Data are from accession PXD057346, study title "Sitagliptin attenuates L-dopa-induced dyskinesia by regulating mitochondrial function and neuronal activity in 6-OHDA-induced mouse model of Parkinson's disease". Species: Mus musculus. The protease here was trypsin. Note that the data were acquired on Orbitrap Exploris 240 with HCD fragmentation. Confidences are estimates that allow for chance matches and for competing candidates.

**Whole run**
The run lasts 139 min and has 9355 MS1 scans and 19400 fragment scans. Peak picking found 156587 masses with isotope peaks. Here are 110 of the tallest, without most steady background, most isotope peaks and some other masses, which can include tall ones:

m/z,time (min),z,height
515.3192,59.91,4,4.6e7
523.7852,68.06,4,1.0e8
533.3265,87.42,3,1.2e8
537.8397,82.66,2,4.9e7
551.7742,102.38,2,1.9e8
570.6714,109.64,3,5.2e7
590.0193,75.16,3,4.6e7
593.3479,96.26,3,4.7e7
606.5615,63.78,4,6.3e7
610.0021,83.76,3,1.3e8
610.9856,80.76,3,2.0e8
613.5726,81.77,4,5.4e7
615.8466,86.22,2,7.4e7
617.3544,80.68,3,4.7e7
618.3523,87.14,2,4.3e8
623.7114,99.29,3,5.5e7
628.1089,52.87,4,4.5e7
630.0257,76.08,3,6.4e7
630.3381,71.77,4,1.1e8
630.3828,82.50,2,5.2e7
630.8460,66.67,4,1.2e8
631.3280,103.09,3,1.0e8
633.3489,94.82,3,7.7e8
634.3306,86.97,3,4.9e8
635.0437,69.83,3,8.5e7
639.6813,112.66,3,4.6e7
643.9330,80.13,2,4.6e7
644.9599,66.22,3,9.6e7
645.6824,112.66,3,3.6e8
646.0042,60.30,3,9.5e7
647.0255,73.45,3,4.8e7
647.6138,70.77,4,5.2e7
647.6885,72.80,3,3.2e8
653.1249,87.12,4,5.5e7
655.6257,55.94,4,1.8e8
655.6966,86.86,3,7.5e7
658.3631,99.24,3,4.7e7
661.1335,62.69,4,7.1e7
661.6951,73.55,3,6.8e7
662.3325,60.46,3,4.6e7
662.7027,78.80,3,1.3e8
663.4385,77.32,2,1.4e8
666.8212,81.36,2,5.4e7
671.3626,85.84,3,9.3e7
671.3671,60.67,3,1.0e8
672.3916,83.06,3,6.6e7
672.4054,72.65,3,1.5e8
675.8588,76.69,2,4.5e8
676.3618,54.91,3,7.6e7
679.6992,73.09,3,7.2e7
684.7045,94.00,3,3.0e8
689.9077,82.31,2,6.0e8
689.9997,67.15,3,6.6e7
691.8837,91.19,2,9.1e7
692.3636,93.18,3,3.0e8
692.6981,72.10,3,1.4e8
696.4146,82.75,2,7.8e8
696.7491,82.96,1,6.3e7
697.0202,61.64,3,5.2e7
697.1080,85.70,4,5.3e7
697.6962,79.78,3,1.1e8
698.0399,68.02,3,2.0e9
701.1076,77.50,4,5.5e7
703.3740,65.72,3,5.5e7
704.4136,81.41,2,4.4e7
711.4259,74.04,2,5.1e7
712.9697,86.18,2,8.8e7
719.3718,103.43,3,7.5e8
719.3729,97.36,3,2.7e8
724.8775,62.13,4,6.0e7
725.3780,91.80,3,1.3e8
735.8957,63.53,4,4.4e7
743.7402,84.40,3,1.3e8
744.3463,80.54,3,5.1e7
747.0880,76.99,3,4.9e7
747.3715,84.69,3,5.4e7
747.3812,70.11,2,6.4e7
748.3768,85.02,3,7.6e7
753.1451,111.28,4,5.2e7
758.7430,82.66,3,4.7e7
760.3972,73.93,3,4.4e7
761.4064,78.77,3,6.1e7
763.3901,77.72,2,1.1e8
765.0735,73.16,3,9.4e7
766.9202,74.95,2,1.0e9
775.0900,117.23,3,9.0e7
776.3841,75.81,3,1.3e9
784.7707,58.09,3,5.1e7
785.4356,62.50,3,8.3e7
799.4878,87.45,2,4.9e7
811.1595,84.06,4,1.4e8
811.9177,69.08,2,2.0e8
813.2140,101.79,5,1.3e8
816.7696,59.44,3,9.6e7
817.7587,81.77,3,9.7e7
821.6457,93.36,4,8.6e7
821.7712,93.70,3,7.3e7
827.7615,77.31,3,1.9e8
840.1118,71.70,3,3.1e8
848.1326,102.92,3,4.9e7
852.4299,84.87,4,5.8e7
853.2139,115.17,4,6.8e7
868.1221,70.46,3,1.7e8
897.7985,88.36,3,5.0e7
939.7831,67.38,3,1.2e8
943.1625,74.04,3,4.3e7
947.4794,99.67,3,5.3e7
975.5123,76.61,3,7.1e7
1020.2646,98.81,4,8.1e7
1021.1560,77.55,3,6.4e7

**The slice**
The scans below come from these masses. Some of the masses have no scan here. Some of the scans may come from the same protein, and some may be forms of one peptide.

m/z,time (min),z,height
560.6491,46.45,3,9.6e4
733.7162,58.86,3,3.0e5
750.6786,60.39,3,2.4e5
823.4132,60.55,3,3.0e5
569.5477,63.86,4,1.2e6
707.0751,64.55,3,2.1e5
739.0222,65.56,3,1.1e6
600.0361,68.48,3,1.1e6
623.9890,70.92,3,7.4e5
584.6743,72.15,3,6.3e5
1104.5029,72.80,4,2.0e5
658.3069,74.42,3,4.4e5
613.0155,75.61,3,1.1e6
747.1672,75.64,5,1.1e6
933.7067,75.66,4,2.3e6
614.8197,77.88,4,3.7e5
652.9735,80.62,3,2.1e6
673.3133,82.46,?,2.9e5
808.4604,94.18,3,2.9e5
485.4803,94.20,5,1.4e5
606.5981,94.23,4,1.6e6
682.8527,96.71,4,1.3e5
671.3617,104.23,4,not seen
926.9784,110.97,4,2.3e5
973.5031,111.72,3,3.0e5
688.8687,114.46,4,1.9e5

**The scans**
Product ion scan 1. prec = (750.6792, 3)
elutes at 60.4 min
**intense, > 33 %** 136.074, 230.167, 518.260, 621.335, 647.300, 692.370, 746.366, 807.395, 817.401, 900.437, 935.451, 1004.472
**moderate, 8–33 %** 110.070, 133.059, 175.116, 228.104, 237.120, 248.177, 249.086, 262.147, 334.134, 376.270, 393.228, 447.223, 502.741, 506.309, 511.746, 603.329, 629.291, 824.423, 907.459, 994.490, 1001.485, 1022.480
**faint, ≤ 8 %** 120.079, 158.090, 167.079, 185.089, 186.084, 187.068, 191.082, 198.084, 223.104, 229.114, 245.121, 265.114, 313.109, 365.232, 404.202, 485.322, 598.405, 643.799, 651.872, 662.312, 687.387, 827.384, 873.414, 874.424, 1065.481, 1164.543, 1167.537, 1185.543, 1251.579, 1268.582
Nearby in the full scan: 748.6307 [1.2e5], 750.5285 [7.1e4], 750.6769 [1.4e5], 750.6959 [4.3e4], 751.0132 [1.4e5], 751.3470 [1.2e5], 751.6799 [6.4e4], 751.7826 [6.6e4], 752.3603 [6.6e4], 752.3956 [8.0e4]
ID: [+229.1629]-YLDADQSYTM[+15.9949]AVEAGQSR - high, 99%
Peak identities:
136.07: imm Y
158.09: y(1)-17
175.12: y(1)
186.08: int GQ
187.07: int DA
229.11: int LD
230.17: intact tag
237.12: int YT-28
245.12: y(2)-17
249.09: int TM[+15.9949]
262.15: y(2)
265.11: int YT
365.23: a(1)
393.23: b(1)
447.22: y(4)
506.31: b(2)
518.26: y(5)
603.33: b(3)-18
621.34: b(3)
629.29: y(6)-18
647.30: y(6)
692.37: b(4)
746.37: y(7)
807.40: b(5)
817.40: y(8)
900.44: y(9)-64
907.46: a(6)
935.45: b(6)
994.49: a(7)
1001.49: y(10)-64
1004.47: b(7)-18
1022.48: b(7)
1065.48: y(10)
1164.54: y(11)-64
1167.54: b(8)-18
1185.54: b(8)
1251.58: y(12)-64
1268.58: b(9)-18

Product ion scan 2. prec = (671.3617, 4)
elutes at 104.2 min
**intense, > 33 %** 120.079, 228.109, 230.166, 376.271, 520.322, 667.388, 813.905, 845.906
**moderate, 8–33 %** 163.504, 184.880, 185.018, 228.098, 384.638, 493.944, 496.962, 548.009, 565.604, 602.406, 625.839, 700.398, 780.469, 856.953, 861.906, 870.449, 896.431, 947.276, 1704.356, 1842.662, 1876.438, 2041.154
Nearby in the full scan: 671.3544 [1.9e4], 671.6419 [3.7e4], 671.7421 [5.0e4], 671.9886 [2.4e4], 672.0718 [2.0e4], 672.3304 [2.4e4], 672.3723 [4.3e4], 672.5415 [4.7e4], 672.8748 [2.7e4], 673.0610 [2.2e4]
ID: [+229.1629]-ILEDM[+15.9949]RPVDNFDLVLFGSK[+229.1629] - fairly high, 90%
Peak identities:
120.08: imm F
230.17: intact tag
376.27: y(1)
520.32: y(3)
667.39: y(4)
700.40: b(4)
780.47: y(5)
845.91: b(12)^2

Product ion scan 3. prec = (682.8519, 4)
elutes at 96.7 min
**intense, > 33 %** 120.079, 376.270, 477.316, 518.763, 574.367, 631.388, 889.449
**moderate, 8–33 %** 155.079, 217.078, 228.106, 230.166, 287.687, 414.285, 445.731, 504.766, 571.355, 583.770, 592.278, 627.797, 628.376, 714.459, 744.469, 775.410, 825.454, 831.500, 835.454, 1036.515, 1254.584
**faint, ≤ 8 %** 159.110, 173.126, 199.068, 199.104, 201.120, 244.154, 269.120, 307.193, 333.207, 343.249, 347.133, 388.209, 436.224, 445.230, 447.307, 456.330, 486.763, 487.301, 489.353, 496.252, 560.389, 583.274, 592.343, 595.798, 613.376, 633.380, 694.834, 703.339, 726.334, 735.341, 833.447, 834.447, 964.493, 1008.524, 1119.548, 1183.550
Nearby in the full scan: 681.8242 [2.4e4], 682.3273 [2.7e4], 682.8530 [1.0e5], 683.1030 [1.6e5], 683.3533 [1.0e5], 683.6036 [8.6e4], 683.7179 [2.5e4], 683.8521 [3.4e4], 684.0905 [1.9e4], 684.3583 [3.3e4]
ID: [+229.1629]-LLDGM[+15.9949]NFM[+15.9949]AQSVSELSLGPTK[+229.1629] - high, 99%
Peak identities:
120.08: imm F
155.08: int GP
173.13: int LS-28
199.07: int SE-18
199.10: int PT
201.12: int LS
217.08: int SE
230.17: intact tag
287.69: y(3)^2
307.19: y(4)-18^2
343.25: b(1)
347.13: int M[+15.9949]AQ
376.27: y(1)
456.33: b(2)
477.32: y(2)
571.36: b(3)
574.37: y(3)
613.38: y(4)-18
628.38: b(4)
631.39: y(4)
744.47: y(5)
775.41: b(5)
825.45: b(6)-64
831.50: y(6)
889.45: b(6)
1008.52: a(7)
1036.52: b(7)
1119.55: b(8)-64
1183.55: b(8)
1254.58: b(9)

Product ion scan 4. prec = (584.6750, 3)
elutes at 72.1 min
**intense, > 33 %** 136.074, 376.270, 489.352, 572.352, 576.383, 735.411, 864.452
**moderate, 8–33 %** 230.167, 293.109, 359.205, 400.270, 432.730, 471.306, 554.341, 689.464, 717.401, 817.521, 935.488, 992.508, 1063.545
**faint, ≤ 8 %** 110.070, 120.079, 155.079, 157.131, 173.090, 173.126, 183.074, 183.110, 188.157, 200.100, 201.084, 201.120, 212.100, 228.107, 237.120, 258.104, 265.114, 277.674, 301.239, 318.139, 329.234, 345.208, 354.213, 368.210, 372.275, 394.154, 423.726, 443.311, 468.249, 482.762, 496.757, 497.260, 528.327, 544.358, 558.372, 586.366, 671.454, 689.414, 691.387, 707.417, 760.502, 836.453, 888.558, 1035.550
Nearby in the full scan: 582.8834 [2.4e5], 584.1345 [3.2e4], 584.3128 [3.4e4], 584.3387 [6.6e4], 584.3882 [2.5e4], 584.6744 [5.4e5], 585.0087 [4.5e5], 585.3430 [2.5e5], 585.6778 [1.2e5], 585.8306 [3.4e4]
ID: [+229.1629]-VAATYEAGALSLK[+229.1629] - high, 99%
Peak identities:
136.07: imm Y
155.08: int AT-18
173.09: int AT
173.13: int LS-28
183.07: int EA-18
183.11: int LS-18
200.10: int AGA
201.08: int EA
201.12: int LS
230.17: intact tag
237.12: int TY-28
258.10: int EAG
265.11: int TY
293.11: int YE
301.24: a(1)
329.23: b(1)
372.28: a(2)
376.27: y(1)
394.15: int TYE
400.27: b(2)
443.31: a(3)
471.31: b(3)
489.35: y(2)
544.36: a(4)
554.34: b(4)-18
558.37: y(3)-18
572.35: b(4)
576.38: y(3)
671.45: y(4)-18
689.46: y(4)
707.42: a(5)
717.40: b(5)-18
735.41: b(5)
760.50: y(5)
817.52: y(6)
836.45: a(6)
864.45: b(6)
888.56: y(7)
935.49: b(7)
992.51: b(8)
1035.55: a(9)
1063.55: b(9)

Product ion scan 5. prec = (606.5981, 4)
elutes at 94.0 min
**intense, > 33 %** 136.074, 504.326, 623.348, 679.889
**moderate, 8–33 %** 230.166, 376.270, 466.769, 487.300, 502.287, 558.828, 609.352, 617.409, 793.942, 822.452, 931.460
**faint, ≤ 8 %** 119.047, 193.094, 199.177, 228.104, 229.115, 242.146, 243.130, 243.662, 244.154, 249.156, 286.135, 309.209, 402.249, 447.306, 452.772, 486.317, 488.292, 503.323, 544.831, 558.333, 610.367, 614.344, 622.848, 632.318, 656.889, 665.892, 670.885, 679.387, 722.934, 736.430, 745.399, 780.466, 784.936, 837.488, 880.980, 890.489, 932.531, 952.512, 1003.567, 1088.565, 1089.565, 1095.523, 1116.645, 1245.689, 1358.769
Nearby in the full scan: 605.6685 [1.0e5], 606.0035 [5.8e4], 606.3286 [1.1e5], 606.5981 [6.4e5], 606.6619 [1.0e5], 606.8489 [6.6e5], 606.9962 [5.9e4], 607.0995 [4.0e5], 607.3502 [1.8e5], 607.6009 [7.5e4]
ID: [+229.1629]-SK[+229.1629]EEALELIN[+0.9840]GYIQK[+229.1629] - high, 99%
Peak identities:
136.07: imm Y
229.12: int IN[+0.9840]
230.17: intact tag
242.15: int IQ
243.13: int LE
244.15: y(2)-17^2
286.14: int IN[+0.9840]G
309.21: y(3)^2
376.27: y(1)
402.25: b(3)^2
466.77: b(4)^2
486.32: y(2)-18
487.30: y(2)-17
502.29: b(5)^2
504.33: y(2)
558.83: b(6)^2
614.34: b(7)-18^2
617.41: y(3)
623.35: b(7)^2
670.89: b(8)-18^2
679.89: b(8)^2
736.43: b(9)^2
780.47: y(4)
784.94: b(10)-18^2
793.94: b(10)^2
822.45: b(11)^2
837.49: y(5)
932.53: b(4)
952.51: y(6)
1003.57: b(5)
1116.65: b(6)
1245.69: b(7)
1358.77: b(8)

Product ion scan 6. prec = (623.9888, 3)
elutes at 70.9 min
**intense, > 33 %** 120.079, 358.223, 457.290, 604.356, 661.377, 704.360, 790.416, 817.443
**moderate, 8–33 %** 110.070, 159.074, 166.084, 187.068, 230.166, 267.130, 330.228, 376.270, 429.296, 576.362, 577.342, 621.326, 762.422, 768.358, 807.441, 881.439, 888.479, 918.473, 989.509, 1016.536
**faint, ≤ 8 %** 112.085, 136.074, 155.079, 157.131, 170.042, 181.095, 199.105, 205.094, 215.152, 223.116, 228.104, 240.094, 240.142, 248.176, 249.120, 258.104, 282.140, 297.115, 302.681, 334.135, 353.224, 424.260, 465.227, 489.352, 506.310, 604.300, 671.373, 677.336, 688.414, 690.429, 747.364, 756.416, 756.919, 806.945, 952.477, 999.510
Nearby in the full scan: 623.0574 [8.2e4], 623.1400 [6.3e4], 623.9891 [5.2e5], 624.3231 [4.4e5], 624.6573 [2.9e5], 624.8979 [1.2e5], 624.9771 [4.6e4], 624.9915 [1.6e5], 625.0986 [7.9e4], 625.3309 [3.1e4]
ID: [+229.1629]-QVFGEQALM[+15.9949]RPTTF - high, 99%
Peak identities:
112.09: imm R-17
120.08: imm F
159.07: int GE-28
166.08: y(1)
181.10: int PT-18
187.07: int GE
199.11: int PT
205.09: int FG
230.17: intact tag
240.09: int EQ-18
249.12: y(2)-18
258.10: int EQ
267.13: y(2)
330.23: a(1)
334.14: int FGE
358.22: b(1)
429.30: a(2)
457.29: b(2)
465.23: y(4)
576.36: a(3)
604.30: y(5)-17
604.36: b(3)
621.33: y(5)
661.38: b(4)
704.36: y(6)-64
762.42: a(5)
768.36: y(6)
790.42: b(5)
817.44: y(7)-64
881.44: y(7)
888.48: y(8)-64
918.47: b(6)
952.48: y(8)
989.51: b(7)
1016.54: y(9)-64

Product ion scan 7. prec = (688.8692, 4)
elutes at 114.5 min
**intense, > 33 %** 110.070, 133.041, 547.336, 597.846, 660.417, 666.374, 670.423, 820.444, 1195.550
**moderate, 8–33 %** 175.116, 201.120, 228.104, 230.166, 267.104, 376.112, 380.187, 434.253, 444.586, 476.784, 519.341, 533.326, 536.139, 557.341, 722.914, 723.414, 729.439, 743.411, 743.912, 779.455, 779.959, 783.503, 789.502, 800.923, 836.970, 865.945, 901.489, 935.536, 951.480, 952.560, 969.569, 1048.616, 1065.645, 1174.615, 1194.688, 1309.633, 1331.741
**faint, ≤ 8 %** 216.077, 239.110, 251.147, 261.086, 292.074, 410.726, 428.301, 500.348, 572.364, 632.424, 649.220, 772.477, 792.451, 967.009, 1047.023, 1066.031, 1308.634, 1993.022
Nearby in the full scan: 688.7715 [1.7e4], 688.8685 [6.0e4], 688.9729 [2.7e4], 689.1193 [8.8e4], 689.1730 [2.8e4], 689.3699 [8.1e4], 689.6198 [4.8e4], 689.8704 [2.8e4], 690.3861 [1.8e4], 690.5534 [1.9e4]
ID: [+229.1629]-FGIIC[+57.0215]MEDLIHEIYTVGK[+229.1629]R - high, 99%
Peak identities:
110.07: imm H
133.04: imm C(cam)
175.12: y(1)
201.12: int TV
230.17: intact tag
239.11: int HE-28
251.15: int IH
261.09: int ME
267.10: int HE
292.07: int C[+57.0215]M
376.11: int MED
380.19: int IHE
434.25: b(2)
444.59: y(9)^3
476.78: y(6)^2
519.34: a(3)
533.33: y(7)^2
536.14: int C[+57.0215]MED
547.34: b(3)
572.36: y(3)-17
597.85: y(8)^2
632.42: a(4)
660.42: b(4)
666.37: y(9)^2
722.91: y(10)^2
772.48: y(5)-17
779.46: y(11)^2
779.96: y(11)^2 M+1
789.50: y(5)
792.45: a(5)
820.44: b(5)
836.97: y(12)^2
901.49: y(13)^2
935.54: y(6)-17
951.48: b(6)
952.56: y(6)
967.01: y(14)^2
1047.02: y(15)^2
1048.62: y(7)-17
1065.65: y(7)
1194.69: y(8)
1195.55: b(8)
1308.63: b(9)
1309.63: b(9) M+1
1331.74: y(9)

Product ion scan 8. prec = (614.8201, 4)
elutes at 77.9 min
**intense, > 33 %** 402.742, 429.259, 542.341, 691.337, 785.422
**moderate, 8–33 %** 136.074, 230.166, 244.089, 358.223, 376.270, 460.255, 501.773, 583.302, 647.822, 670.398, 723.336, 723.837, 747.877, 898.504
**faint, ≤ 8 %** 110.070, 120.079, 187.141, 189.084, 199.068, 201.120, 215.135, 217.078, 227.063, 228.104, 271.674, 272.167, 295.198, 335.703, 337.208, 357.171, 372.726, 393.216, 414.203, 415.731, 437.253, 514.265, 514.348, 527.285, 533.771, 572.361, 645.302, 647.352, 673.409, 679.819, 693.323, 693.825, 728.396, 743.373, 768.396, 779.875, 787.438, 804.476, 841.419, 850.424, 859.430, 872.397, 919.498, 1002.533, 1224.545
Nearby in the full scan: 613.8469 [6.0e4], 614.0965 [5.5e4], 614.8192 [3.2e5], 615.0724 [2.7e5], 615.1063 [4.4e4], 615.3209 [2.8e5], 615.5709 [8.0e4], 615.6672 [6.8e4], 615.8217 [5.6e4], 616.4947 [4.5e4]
ID: [+229.1629]-QALQDLLSEYM[+15.9949]N[+0.9840]NTGRK[+229.1629] - high, 99%
Peak identities:
136.07: imm Y
189.08: int SE-28
199.07: int SE-18
201.12: int LS
217.08: int SE
230.17: intact tag
244.09: int QD
295.20: y(3)^2
337.21: y(4)-17^2
357.17: int LQD
358.22: b(1)
376.27: y(1)
402.74: y(5)^2
429.26: b(2)
460.26: y(6)^2
501.77: y(7)-64^2
514.35: a(3)
533.77: y(7)^2
542.34: b(3)
572.36: y(3)-17
647.82: y(9)-64^2
670.40: b(4)
673.41: y(4)-17
679.82: y(9)^2
691.34: y(10)-64^2
723.34: y(10)^2
723.84: y(10)^2 M+1
747.88: y(11)-64^2
768.40: b(5)-17
779.88: y(11)^2
785.42: b(5)
804.48: y(5)
898.50: b(6)
919.50: y(6)
1002.53: y(7)-64

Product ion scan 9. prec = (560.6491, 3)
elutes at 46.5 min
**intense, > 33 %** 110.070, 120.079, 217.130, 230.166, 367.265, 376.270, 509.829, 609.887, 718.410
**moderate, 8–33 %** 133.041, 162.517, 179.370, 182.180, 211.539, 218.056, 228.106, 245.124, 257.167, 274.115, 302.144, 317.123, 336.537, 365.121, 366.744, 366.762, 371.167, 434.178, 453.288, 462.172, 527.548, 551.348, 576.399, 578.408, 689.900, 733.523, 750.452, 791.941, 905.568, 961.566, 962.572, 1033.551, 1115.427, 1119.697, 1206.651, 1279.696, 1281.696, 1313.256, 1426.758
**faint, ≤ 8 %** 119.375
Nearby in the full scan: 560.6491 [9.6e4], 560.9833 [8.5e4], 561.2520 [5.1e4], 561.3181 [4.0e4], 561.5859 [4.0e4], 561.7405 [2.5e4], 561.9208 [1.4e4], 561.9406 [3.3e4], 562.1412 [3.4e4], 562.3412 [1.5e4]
ID: PFGC[+57.0215]VTLGDK[+229.1629]K[+229.1629] - high, 99%
Peak identities:
120.08: imm F
133.04: imm C(cam)
217.13: a(2)
218.06: int GC[+57.0215]
230.17: intact tag
245.12: b(2)
302.14: b(3)
317.12: int GC[+57.0215]V
365.12: int FGC[+57.0215]
367.27: y(2)^2
376.27: y(1)
434.18: a(4)
453.29: y(4)^2
462.17: b(4)
509.83: y(5)^2
551.35: y(6)-18^2
609.89: y(7)^2
689.90: y(8)^2
718.41: y(9)^2
733.52: y(2)
791.94: y(10)^2
905.57: y(4)
1119.70: y(6)

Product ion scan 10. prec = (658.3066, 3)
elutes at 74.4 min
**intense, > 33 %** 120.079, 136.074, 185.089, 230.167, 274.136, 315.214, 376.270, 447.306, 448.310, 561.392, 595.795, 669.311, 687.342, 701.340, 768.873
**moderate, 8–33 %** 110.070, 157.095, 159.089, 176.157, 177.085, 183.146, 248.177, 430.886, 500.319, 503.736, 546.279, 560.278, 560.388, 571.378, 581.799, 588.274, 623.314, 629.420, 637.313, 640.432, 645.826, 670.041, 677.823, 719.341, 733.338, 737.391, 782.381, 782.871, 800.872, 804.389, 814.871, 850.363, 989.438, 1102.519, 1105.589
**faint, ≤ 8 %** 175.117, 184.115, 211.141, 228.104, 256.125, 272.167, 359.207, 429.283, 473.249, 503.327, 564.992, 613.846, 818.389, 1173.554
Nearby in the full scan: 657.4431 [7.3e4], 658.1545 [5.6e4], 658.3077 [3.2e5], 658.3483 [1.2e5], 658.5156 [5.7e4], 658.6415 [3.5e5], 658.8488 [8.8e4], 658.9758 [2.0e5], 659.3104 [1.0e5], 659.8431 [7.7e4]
ID: [+229.1629]-ENDFDRLAM[+15.9949]QYAPSA - high, 99%
Peak identities:
120.08: imm F
136.07: imm Y
177.09: y(2)
230.17: intact tag
256.13: y(3)-18
274.14: y(3)
359.21: b(1)
473.25: b(2)
503.74: b(6)^2
560.28: b(7)^2
588.27: b(3)
595.80: b(8)^2
669.31: b(9)^2
733.34: b(10)^2
814.87: b(11)^2
850.36: b(5)
989.44: b(6)-17
1102.52: b(7)-17
1173.55: b(8)-17

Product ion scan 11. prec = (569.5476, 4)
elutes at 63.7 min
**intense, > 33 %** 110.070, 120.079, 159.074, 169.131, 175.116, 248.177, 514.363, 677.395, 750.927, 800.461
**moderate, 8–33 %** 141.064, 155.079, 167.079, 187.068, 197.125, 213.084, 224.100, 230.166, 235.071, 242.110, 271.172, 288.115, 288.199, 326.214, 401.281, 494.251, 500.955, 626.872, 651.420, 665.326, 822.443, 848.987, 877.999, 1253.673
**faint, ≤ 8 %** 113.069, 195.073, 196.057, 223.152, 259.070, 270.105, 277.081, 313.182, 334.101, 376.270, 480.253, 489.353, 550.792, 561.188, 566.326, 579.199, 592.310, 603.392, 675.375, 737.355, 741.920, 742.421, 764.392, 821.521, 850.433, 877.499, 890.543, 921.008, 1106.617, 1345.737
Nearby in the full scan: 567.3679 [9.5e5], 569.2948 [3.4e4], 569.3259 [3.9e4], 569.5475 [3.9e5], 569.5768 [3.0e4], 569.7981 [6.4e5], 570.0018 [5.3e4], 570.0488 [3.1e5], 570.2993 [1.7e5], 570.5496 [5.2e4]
ID: [+229.1629]-TGEM[+15.9949]SGPVFTDSGIHIILR - fairly high, 90%
Peak identities:
110.07: imm H
120.08: imm F
175.12: y(1)
224.10: int SGP-18
230.17: intact tag
242.11: int SGP
271.17: y(2)-17
288.20: y(2)
326.21: y(5)^2
334.10: int GEM[+15.9949]
401.28: y(3)
514.36: y(4)
651.42: y(5)
821.52: y(7)
890.54: y(8)-18
1106.62: y(10)-18
1253.67: y(11)-18

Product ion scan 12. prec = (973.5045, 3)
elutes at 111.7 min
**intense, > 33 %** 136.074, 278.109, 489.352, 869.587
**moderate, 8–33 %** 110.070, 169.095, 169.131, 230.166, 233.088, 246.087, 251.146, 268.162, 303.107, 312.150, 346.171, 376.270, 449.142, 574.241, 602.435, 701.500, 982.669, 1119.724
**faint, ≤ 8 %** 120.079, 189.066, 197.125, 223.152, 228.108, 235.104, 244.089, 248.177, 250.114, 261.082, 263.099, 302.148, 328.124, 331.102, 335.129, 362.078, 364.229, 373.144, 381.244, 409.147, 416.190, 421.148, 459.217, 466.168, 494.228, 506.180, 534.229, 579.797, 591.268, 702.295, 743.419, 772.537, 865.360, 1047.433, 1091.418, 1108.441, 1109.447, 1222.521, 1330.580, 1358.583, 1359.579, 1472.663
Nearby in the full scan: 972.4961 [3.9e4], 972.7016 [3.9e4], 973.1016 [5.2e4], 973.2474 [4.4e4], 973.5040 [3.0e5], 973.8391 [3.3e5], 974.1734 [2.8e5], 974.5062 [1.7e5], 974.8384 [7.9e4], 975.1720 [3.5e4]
ID: YNMGLPVDFDQYNELHLPAVILK[+229.1629] - high, 99%
Peak identities:
110.07: imm H
120.08: imm F
136.07: imm Y
169.10: int PA
169.13: int PV-28
189.07: int MG
197.13: int PV
223.15: int LH-28
230.17: intact tag
235.10: int DF-28
244.09: int DQ
246.09: int NM
250.11: a(2)
251.15: int LH
261.08: b(2)-17
263.10: int DF
268.16: int GLP
278.11: b(2)
302.15: int MGL
303.11: int NMG
312.15: int PVD
364.23: int LHL
376.27: y(1)
381.24: int LPAV
409.15: b(3)
416.19: int NMGL
449.14: b(4)-17
459.22: int PVDF
466.17: b(4)
489.35: y(2)
494.23: int NELH
506.18: int DFDQ
574.24: int PVDFD
602.44: y(3)
701.50: y(4)
702.30: int PVDFDQ
772.54: y(5)
869.59: y(6)
982.67: y(7)
1119.72: y(8)

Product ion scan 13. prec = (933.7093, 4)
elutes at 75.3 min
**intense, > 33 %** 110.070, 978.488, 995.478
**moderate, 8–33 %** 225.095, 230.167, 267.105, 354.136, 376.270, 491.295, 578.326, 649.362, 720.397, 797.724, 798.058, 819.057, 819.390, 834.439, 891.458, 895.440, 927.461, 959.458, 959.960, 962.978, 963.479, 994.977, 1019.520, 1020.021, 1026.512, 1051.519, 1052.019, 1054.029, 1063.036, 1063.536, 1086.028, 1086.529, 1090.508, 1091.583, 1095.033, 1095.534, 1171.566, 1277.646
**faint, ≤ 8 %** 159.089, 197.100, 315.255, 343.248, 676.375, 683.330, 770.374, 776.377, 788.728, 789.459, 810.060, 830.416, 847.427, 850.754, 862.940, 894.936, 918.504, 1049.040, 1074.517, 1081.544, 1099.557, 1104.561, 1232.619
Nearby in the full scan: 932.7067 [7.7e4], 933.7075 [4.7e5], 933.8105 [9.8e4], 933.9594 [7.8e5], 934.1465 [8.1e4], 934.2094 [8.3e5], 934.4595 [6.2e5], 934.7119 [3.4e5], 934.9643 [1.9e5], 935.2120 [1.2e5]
ID: [+229.1629]-LM[+15.9949]EVEQDQRITAEEAISHEWISGNAASDK[+229.1629] - high, 99%
Peak identities:
110.07: imm H
159.09: imm W
197.10: int SH-28
225.10: int SH
230.17: intact tag
267.11: int HE
315.26: a(1)
343.25: b(1)
354.14: int SHE
376.27: y(1)
491.30: y(2)
578.33: y(3)
649.36: y(4)
720.40: y(5)
819.06: b(19)^3
819.39: b(19)^3 M+1
830.42: b(12)^2
834.44: y(6)
847.43: b(5)
891.46: y(7)
894.94: b(13)^2
895.44: b(13)^2 M+1
959.46: b(14)^2
959.96: b(14)^2 M+1
978.49: y(8)
994.98: b(15)^2
995.48: b(15)^2 M+1
1026.51: b(7)-64
1051.52: b(16)^2
1052.02: b(16)^2 M+1
1086.03: b(17)-18^2
1086.53: b(17)-17^2
1090.51: b(7)
1095.03: b(17)^2
1095.53: b(17)^2 M+1
1277.65: y(10)

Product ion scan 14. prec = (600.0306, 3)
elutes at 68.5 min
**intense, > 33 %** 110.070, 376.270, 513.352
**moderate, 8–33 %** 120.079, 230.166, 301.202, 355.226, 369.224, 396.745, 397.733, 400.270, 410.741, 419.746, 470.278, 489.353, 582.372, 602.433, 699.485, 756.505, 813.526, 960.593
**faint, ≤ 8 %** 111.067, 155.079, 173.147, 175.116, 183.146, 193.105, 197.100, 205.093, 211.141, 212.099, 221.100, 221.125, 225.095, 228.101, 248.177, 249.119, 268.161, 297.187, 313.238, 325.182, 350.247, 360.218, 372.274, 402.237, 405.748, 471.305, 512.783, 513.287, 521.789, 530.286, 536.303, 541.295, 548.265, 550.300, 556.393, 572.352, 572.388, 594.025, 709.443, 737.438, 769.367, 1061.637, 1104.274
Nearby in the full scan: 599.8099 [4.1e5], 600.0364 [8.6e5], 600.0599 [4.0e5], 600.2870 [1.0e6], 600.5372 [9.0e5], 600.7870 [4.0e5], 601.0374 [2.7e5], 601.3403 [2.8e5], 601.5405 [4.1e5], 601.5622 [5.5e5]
ID: [+229.1629]-AVLSHTFGGPLLK[+229.1629] - high, 99%
Peak identities:
110.07: imm H
120.08: imm F
155.08: int GP
183.15: int PL-28
197.10: int SH-28
205.09: int FG
211.14: int PL
212.10: int GGP
221.13: int TF-28
225.10: int SH
230.17: intact tag
249.12: int TF
268.16: int GPL
301.20: b(1)
325.18: int GGPL
350.25: y(4)^2
360.22: b(5)-18^2
369.22: b(5)^2
372.27: a(2)
376.27: y(1)
400.27: b(2)
410.74: b(6)-18^2
419.75: b(6)^2
489.35: y(2)
512.78: b(8)-18^2
513.29: b(8)-18^2 M+1
513.35: b(3)
521.79: b(8)^2
541.30: b(9)-18^2
550.30: b(9)^2
582.37: b(4)-18
594.03: p-18^3
602.43: y(3)
699.49: y(4)
709.44: a(5)
737.44: b(5)
756.51: y(5)
813.53: y(6)
960.59: y(7)
1061.64: y(8)

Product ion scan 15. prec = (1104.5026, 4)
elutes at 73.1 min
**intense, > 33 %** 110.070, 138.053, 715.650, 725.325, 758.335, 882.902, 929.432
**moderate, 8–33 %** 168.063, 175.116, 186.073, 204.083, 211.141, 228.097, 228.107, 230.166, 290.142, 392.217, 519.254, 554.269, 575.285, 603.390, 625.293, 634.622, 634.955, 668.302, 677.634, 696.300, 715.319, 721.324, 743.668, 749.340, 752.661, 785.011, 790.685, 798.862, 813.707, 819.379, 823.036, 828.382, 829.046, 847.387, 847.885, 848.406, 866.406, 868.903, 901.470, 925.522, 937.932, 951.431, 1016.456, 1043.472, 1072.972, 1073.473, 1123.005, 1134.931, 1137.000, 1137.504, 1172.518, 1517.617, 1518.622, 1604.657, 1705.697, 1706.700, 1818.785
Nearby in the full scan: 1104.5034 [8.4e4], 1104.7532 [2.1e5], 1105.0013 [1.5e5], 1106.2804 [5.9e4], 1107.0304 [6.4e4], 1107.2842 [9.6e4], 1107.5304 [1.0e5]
ID: [+229.1629]-SSDSLESRDQDFPAHENQPLLLTSGC[+57.0215]QENPQEWVDR via the M+1 peak - fairly high, 85%
Peak identities:
110.07: imm H
175.12: y(1)
211.14: int PL
230.17: intact tag
290.14: y(2)
519.25: b(3)
575.29: y(4)
634.62: b(15)^3
634.96: b(15)^3 M+1
677.63: b(16)^3
715.65: b(17)^3
725.33: b(11)^2
758.34: b(18)^3
790.69: b(19)^3
798.86: b(12)^2
828.38: b(20)^3
847.39: b(13)^2
847.89: b(13)^2 M+1
848.41: b(6)
882.90: b(14)^2
929.43: y(7)
951.43: b(15)^2
1043.47: y(8)
1072.97: b(17)^2
1073.47: b(17)^2 M+1
1137.00: b(18)^2
1137.50: b(18)^2 M+1
1172.52: y(9)
1517.62: y(12)
1518.62: y(12) M+1
1604.66: y(13)
1705.70: y(14)
1706.70: y(14) M+1
1818.79: y(15)

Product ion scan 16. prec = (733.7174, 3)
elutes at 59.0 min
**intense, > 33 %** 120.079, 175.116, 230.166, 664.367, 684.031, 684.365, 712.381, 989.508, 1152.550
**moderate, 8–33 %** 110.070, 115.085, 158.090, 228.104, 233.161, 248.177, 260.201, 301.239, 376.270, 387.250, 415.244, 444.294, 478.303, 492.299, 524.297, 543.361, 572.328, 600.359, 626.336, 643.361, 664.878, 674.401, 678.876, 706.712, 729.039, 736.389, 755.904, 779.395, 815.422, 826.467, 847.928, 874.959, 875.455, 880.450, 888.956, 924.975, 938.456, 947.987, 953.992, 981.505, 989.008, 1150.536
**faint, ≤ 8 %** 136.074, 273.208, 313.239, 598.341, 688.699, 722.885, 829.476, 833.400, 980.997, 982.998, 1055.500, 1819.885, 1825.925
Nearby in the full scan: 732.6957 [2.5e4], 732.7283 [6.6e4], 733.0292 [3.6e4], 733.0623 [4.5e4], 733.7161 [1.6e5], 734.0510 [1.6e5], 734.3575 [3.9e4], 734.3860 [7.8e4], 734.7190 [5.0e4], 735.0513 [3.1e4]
ID: [+229.1629]-GQM[+15.9949]QK[+229.1629]PFEDASFALR - fairly high, 90%
Peak identities:
120.08: imm F
158.09: y(1)-17
175.12: y(1)
230.17: intact tag
387.25: a(2)
415.24: b(2)
524.30: b(5)^2
626.34: b(4)-64
664.37: y(6)
712.38: p-64^3
779.40: y(7)
1055.50: y(9)
1152.55: y(10)

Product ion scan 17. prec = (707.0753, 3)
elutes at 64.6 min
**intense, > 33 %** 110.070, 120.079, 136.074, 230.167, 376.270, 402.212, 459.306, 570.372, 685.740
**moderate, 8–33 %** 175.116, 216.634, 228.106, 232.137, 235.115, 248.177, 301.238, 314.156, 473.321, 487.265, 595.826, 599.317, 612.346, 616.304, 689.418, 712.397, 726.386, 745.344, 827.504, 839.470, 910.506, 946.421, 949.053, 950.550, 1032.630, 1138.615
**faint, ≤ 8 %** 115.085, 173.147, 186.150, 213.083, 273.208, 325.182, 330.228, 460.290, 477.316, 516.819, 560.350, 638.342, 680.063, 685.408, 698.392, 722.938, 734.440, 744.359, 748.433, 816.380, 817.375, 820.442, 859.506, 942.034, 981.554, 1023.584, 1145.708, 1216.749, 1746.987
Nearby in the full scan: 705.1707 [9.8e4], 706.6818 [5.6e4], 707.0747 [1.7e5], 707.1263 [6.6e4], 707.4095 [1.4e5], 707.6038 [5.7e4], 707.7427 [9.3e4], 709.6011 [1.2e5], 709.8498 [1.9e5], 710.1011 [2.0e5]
ID: [+229.1629]-GDPLNIAIDK[+229.1629]M[+15.9949]TK[+229.1629] - high, 99%
Peak identities:
230.17: intact tag
325.18: int PLN
376.27: y(1)
402.21: b(2)
459.31: y(2)-18
460.29: y(2)-17
477.32: y(2)
560.35: y(3)-64
612.35: b(4)
685.74: p-64^3
698.39: a(5)
726.39: b(5)
748.43: b(10)^2
827.50: y(11)-64^2
839.47: b(6)
859.51: y(11)^2
910.51: b(7)
1023.58: b(8)
1032.63: y(5)-64
1138.62: b(9)
1145.71: y(6)-64
1216.75: y(7)-64

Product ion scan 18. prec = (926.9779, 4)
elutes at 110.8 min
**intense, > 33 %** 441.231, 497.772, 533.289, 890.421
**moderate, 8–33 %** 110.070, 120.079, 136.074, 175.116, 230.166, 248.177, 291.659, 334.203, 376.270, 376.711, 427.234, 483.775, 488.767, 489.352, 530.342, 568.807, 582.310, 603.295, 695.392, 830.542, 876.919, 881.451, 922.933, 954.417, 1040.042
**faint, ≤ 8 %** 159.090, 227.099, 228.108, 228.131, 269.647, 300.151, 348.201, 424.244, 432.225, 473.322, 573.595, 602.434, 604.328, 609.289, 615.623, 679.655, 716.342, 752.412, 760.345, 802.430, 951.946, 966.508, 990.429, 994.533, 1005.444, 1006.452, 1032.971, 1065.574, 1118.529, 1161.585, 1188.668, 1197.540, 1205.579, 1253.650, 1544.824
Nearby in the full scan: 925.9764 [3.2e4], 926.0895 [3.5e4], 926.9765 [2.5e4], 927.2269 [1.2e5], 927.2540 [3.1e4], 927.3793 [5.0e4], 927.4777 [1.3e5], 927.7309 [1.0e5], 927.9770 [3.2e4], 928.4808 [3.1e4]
ID: [+229.1629]-GHTGIGELAAALNEFDNK[+229.1629]IILDPM[+15.9949]TFSEAR - fairly high, 90%
Peak identities:
110.07: imm H
120.08: imm F
175.12: y(1)
228.13: int LN
230.17: intact tag
291.66: b(4)^2
300.15: int IGE
348.20: b(5)^2
376.71: b(6)^2
424.24: b(2)
432.23: b(7)-18^2
441.23: b(7)^2
488.77: b(8)-18^2
497.77: b(8)^2
533.29: b(9)^2
568.81: b(10)^2
582.31: b(4)
604.33: b(11)^2
609.29: y(5)
695.39: b(5)
752.41: b(6)
881.45: b(7)
890.42: y(8)-64
954.42: y(8)
994.53: b(8)
1005.44: y(9)-64
1006.45: y(9)-64 M+1
1065.57: b(9)
1118.53: y(10)-64

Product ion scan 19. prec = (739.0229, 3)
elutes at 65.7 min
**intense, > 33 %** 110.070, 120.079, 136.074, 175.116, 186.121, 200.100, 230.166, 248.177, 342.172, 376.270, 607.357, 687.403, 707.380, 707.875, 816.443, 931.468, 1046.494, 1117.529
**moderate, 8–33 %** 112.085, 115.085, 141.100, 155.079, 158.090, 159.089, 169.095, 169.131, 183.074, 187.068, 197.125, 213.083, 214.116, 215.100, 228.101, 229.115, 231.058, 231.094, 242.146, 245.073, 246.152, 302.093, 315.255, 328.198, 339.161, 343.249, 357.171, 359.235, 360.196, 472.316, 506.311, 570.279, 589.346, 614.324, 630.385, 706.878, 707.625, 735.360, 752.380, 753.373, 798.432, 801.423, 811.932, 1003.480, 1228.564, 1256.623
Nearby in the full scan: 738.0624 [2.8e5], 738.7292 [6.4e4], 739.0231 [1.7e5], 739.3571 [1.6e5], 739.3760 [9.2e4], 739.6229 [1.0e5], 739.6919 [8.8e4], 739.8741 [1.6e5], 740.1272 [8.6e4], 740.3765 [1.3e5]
ID: NVQLDVTEAQADDEGGTLIAR - high, 99%
Peak identities:
112.09: imm R-17
158.09: y(1)-17
175.12: y(1)
186.12: a(2)
187.07: int AD
200.10: int AQ
213.08: int TE-18
214.12: b(2)
215.10: int DV
229.12: int LD
231.06: int DD
231.09: int TE
242.15: int QL
245.07: int DE
246.15: y(2)
302.09: int ADD
342.17: b(3)
357.17: int QLD
359.24: y(3)
472.32: y(4)
570.28: b(5)
630.39: y(6)
687.40: y(7)
752.38: b(7)-18
753.37: b(7)-17
798.43: y(8)-18
816.44: y(8)
931.47: y(9)
1046.49: y(10)
1117.53: y(11)
1228.56: y(12)-17

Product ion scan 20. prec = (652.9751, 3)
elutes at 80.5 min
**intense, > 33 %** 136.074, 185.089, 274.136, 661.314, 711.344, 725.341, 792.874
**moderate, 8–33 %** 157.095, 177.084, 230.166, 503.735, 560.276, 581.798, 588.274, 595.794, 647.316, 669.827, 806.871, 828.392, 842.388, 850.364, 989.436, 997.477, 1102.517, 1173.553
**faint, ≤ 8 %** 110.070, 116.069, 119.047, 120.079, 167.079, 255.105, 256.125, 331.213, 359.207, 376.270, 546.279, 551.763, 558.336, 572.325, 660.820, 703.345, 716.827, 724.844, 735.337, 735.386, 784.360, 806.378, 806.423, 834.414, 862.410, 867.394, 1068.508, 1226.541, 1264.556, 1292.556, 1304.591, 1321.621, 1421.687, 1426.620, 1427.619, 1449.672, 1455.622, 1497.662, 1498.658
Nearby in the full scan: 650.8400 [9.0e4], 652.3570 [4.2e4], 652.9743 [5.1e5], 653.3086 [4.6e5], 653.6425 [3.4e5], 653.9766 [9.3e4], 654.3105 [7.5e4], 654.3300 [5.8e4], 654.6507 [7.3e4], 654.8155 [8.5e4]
Compared with scan 10, this peptide measures about 15.99 Da lighter. Recurring here: scan 10's b(1), b(3), b(5), b(6)^2, b(7)^2, b(8)^2, y(2) and y(3). Shifted by that mass, divided by the ion's charge: that scan's b(9)^2 to 661.31, b(10)^2 to 725.34, b(11)^2 to 806.87.
ID: [+229.1629]-ENDFDRLAMQYAPSA - high, 99%
Peak identities:
120.08: imm F
136.07: imm Y
157.10: int PS-28
167.08: int PS-18
177.08: y(2)
185.09: int PS
230.17: intact tag
256.13: y(3)-18
274.14: y(3)
331.21: a(1)
359.21: b(1)
503.74: b(6)^2
551.76: b(7)-17^2
560.28: b(7)^2
588.27: b(3)
595.79: b(8)^2
661.31: b(9)^2
716.83: b(10)-17^2
725.34: b(10)^2
735.34: b(4)
806.87: b(11)^2
842.39: b(12)^2
850.36: b(5)
989.44: b(6)-17
1102.52: b(7)-17
1173.55: b(8)-17
1304.59: b(9)-17
1321.62: b(9)
1421.69: a(10)
1449.67: b(10)

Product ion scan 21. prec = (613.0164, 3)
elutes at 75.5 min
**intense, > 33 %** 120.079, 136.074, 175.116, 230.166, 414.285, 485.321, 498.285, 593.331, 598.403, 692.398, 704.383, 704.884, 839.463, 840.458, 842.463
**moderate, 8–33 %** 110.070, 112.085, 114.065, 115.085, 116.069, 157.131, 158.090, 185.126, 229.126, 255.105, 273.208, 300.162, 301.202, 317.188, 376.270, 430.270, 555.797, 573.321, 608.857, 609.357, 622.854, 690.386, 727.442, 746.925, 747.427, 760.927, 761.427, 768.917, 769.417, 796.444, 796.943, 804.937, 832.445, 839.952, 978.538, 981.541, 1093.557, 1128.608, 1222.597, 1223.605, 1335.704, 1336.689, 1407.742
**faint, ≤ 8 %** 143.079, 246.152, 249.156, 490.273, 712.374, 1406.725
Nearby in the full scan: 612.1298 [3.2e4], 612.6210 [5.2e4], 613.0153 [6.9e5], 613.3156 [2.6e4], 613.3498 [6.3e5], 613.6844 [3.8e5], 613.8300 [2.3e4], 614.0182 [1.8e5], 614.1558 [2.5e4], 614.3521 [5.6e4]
ID: [+229.1629]-ALAIEDRFVYIAAR - high, 99%
Peak identities:
112.09: imm R-17
115.09: int AA-28
120.08: imm F
136.07: imm Y
143.08: int AA
157.13: int LA-28
158.09: y(1)-17
175.12: y(1)
185.13: int LA
229.13: y(2)-17
230.17: intact tag
246.15: y(2)
273.21: a(1)
300.16: y(3)-17
301.20: b(1)
317.19: y(3)
414.29: b(2)
430.27: y(4)
485.32: b(3)
498.29: y(8)^2
555.80: y(9)^2
573.32: b(8)^2
593.33: y(5)
598.40: b(4)
622.85: b(9)^2
692.40: y(6)
704.38: b(10)^2
704.88: b(10)^2 M+1
712.37: y(12)^2
727.44: b(5)
760.93: b(11)^2
761.43: b(11)^2 M+1
768.92: y(13)^2
769.42: y(13)^2 M+1
796.44: b(12)^2
796.94: b(12)^2 M+1
839.46: y(7)
842.46: b(6)
978.54: y(8)-17
981.54: b(7)-17
1093.56: y(9)-17
1128.61: b(8)-17
1222.60: y(10)-17
1223.61: y(10)-17 M+1
1406.73: y(12)-17

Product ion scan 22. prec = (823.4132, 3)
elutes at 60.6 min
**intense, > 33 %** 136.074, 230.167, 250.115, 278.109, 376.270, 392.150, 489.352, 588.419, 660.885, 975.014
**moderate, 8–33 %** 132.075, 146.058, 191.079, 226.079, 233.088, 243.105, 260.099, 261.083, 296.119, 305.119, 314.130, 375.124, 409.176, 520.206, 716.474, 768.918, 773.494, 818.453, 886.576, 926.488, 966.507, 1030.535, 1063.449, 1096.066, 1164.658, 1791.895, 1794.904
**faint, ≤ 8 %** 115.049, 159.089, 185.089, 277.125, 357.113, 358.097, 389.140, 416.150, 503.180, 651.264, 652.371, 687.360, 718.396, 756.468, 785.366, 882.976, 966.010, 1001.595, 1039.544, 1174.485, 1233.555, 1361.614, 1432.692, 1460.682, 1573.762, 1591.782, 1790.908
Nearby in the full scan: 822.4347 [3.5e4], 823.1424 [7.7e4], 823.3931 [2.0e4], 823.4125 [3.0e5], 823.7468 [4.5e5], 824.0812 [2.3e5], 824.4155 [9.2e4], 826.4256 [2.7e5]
ID: NYNQPSEVTDRYDLGQVIK[+229.1629] - high, 99%
Peak identities:
136.07: imm Y
185.09: int PS
230.17: intact tag
243.11: int NQ
250.12: a(2)
260.10: b(2)-18
261.08: b(2)-17
278.11: b(2)
296.12: int PSE-18
314.13: int PSE
375.12: b(3)-17
376.27: y(1)
392.15: b(3)
489.35: y(2)
503.18: b(4)-17
520.21: b(4)
588.42: y(3)
652.37: y(9)-17^2
660.89: y(9)^2
716.47: y(4)
718.40: y(10)^2
756.47: y(5)-17
768.92: y(11)^2
773.49: y(5)
818.45: y(12)^2
882.98: y(13)^2
886.58: y(6)
926.49: y(14)^2
966.01: y(15)-18^2
966.51: y(15)-17^2
975.01: y(15)^2
1001.60: y(7)
1030.54: y(16)-17^2
1096.07: y(17)^2
1164.66: y(8)

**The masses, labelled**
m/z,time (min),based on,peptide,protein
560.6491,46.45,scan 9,PFGC[+57.0215]VTLGDK[+229.1629]K[+229.1629],Camkv
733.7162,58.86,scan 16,[+229.1629]-GQM[+15.9949]QK[+229.1629]PFEDASFALR,Pin1
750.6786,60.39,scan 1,[+229.1629]-YLDADQSYTM[+15.9949]AVEAGQSR,Rmc1
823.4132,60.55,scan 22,NYNQPSEVTDRYDLGQVIK[+229.1629],Camkv
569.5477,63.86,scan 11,[+229.1629]-TGEM[+15.9949]SGPVFTDSGIHIILR,Pin1
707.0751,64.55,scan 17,[+229.1629]-GDPLNIAIDK[+229.1629]M[+15.9949]TK[+229.1629],Ctnna2
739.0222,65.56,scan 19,NVQLDVTEAQADDEGGTLIAR,Zfyve1
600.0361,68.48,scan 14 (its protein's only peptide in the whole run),[+229.1629]-AVLSHTFGGPLLK[+229.1629],Znf385a (rests on one peptide)
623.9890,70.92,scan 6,[+229.1629]-QVFGEQALM[+15.9949]RPTTF,Rmc1
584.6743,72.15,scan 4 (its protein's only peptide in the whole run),[+229.1629]-VAATYEAGALSLK[+229.1629],Als2 (rests on one peptide)
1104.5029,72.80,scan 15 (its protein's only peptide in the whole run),[+229.1629]-SSDSLESRDQDFPAHENQPLLLTSGC[+57.0215]QENPQEWVDR via the M+1 peak,Tor1aip1 (or a close relative) (rests on one peptide)
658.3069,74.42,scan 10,[+229.1629]-ENDFDRLAM[+15.9949]QYAPSA,Cope
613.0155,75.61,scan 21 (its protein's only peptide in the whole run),[+229.1629]-ALAIEDRFVYIAAR,Klhl11 (rests on one peptide)
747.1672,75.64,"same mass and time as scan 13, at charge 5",[+229.1629]-LM[+15.9949]EVEQDQRITAEEAISHEWISGNAASDK[+229.1629],Camkv
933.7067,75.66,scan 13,[+229.1629]-LM[+15.9949]EVEQDQRITAEEAISHEWISGNAASDK[+229.1629],Camkv
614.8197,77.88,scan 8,[+229.1629]-QALQDLLSEYM[+15.9949]N[+0.9840]NTGRK[+229.1629],Ctnna2
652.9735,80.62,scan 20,[+229.1629]-ENDFDRLAMQYAPSA,Cope
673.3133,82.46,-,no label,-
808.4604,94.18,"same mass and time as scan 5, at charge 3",[+229.1629]-SK[+229.1629]EEALELIN[+0.9840]GYIQK[+229.1629],Pin1
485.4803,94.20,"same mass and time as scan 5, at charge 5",[+229.1629]-SK[+229.1629]EEALELIN[+0.9840]GYIQK[+229.1629],Pin1
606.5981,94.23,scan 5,[+229.1629]-SK[+229.1629]EEALELIN[+0.9840]GYIQK[+229.1629],Pin1
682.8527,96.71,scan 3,[+229.1629]-LLDGM[+15.9949]NFM[+15.9949]AQSVSELSLGPTK[+229.1629],Zfyve1
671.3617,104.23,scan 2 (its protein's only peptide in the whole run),[+229.1629]-ILEDM[+15.9949]RPVDNFDLVLFGSK[+229.1629],Itih1 (rests on one peptide)
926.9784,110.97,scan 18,[+229.1629]-GHTGIGELAAALNEFDNK[+229.1629]IILDPM[+15.9949]TFSEAR,Ctnna2
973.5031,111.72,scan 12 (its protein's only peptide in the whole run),YNMGLPVDFDQYNELHLPAVILK[+229.1629],Arhgap1 (rests on one peptide)
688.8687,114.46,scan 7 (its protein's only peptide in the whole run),[+229.1629]-FGIIC[+57.0215]MEDLIHEIYTVGK[+229.1629]R,Rpl7 (rests on one peptide)

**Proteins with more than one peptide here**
- Scans 1 and 6: 2 peptides of Regulator of MON1-CCZ1 complex (Rmc1, Q8VC42). These scans cover residues 423-440 and 644-657 of its 657 residues.
- Scans 3 and 19: 2 peptides of Zinc finger FYVE domain-containing protein 1 (Zfyve1, Q810J8). These scans cover residues 560-580 and 659-679 of its 777 residues.
- Scans 5, 11 and 16: 3 peptides of Peptidyl-prolyl cis-trans isomerase NIMA-interacting 1 (Pin1, Q9QUR7). These scans cover residues 83-97 and 130-163 of its 165 residues.
- Scans 8, 17 and 18: 3 peptides of Catenin alpha-2 (Ctnna2, Q61301). These scans cover residues 269-298, 340-356 and 359-371 of its 953 residues.
- Scans 9, 13 and 22: 3 peptides of CaM kinase-like vesicle-associated protein (Camkv, Q3UHL1). These scans cover residues 2-31 and 266-294 of its 512 residues.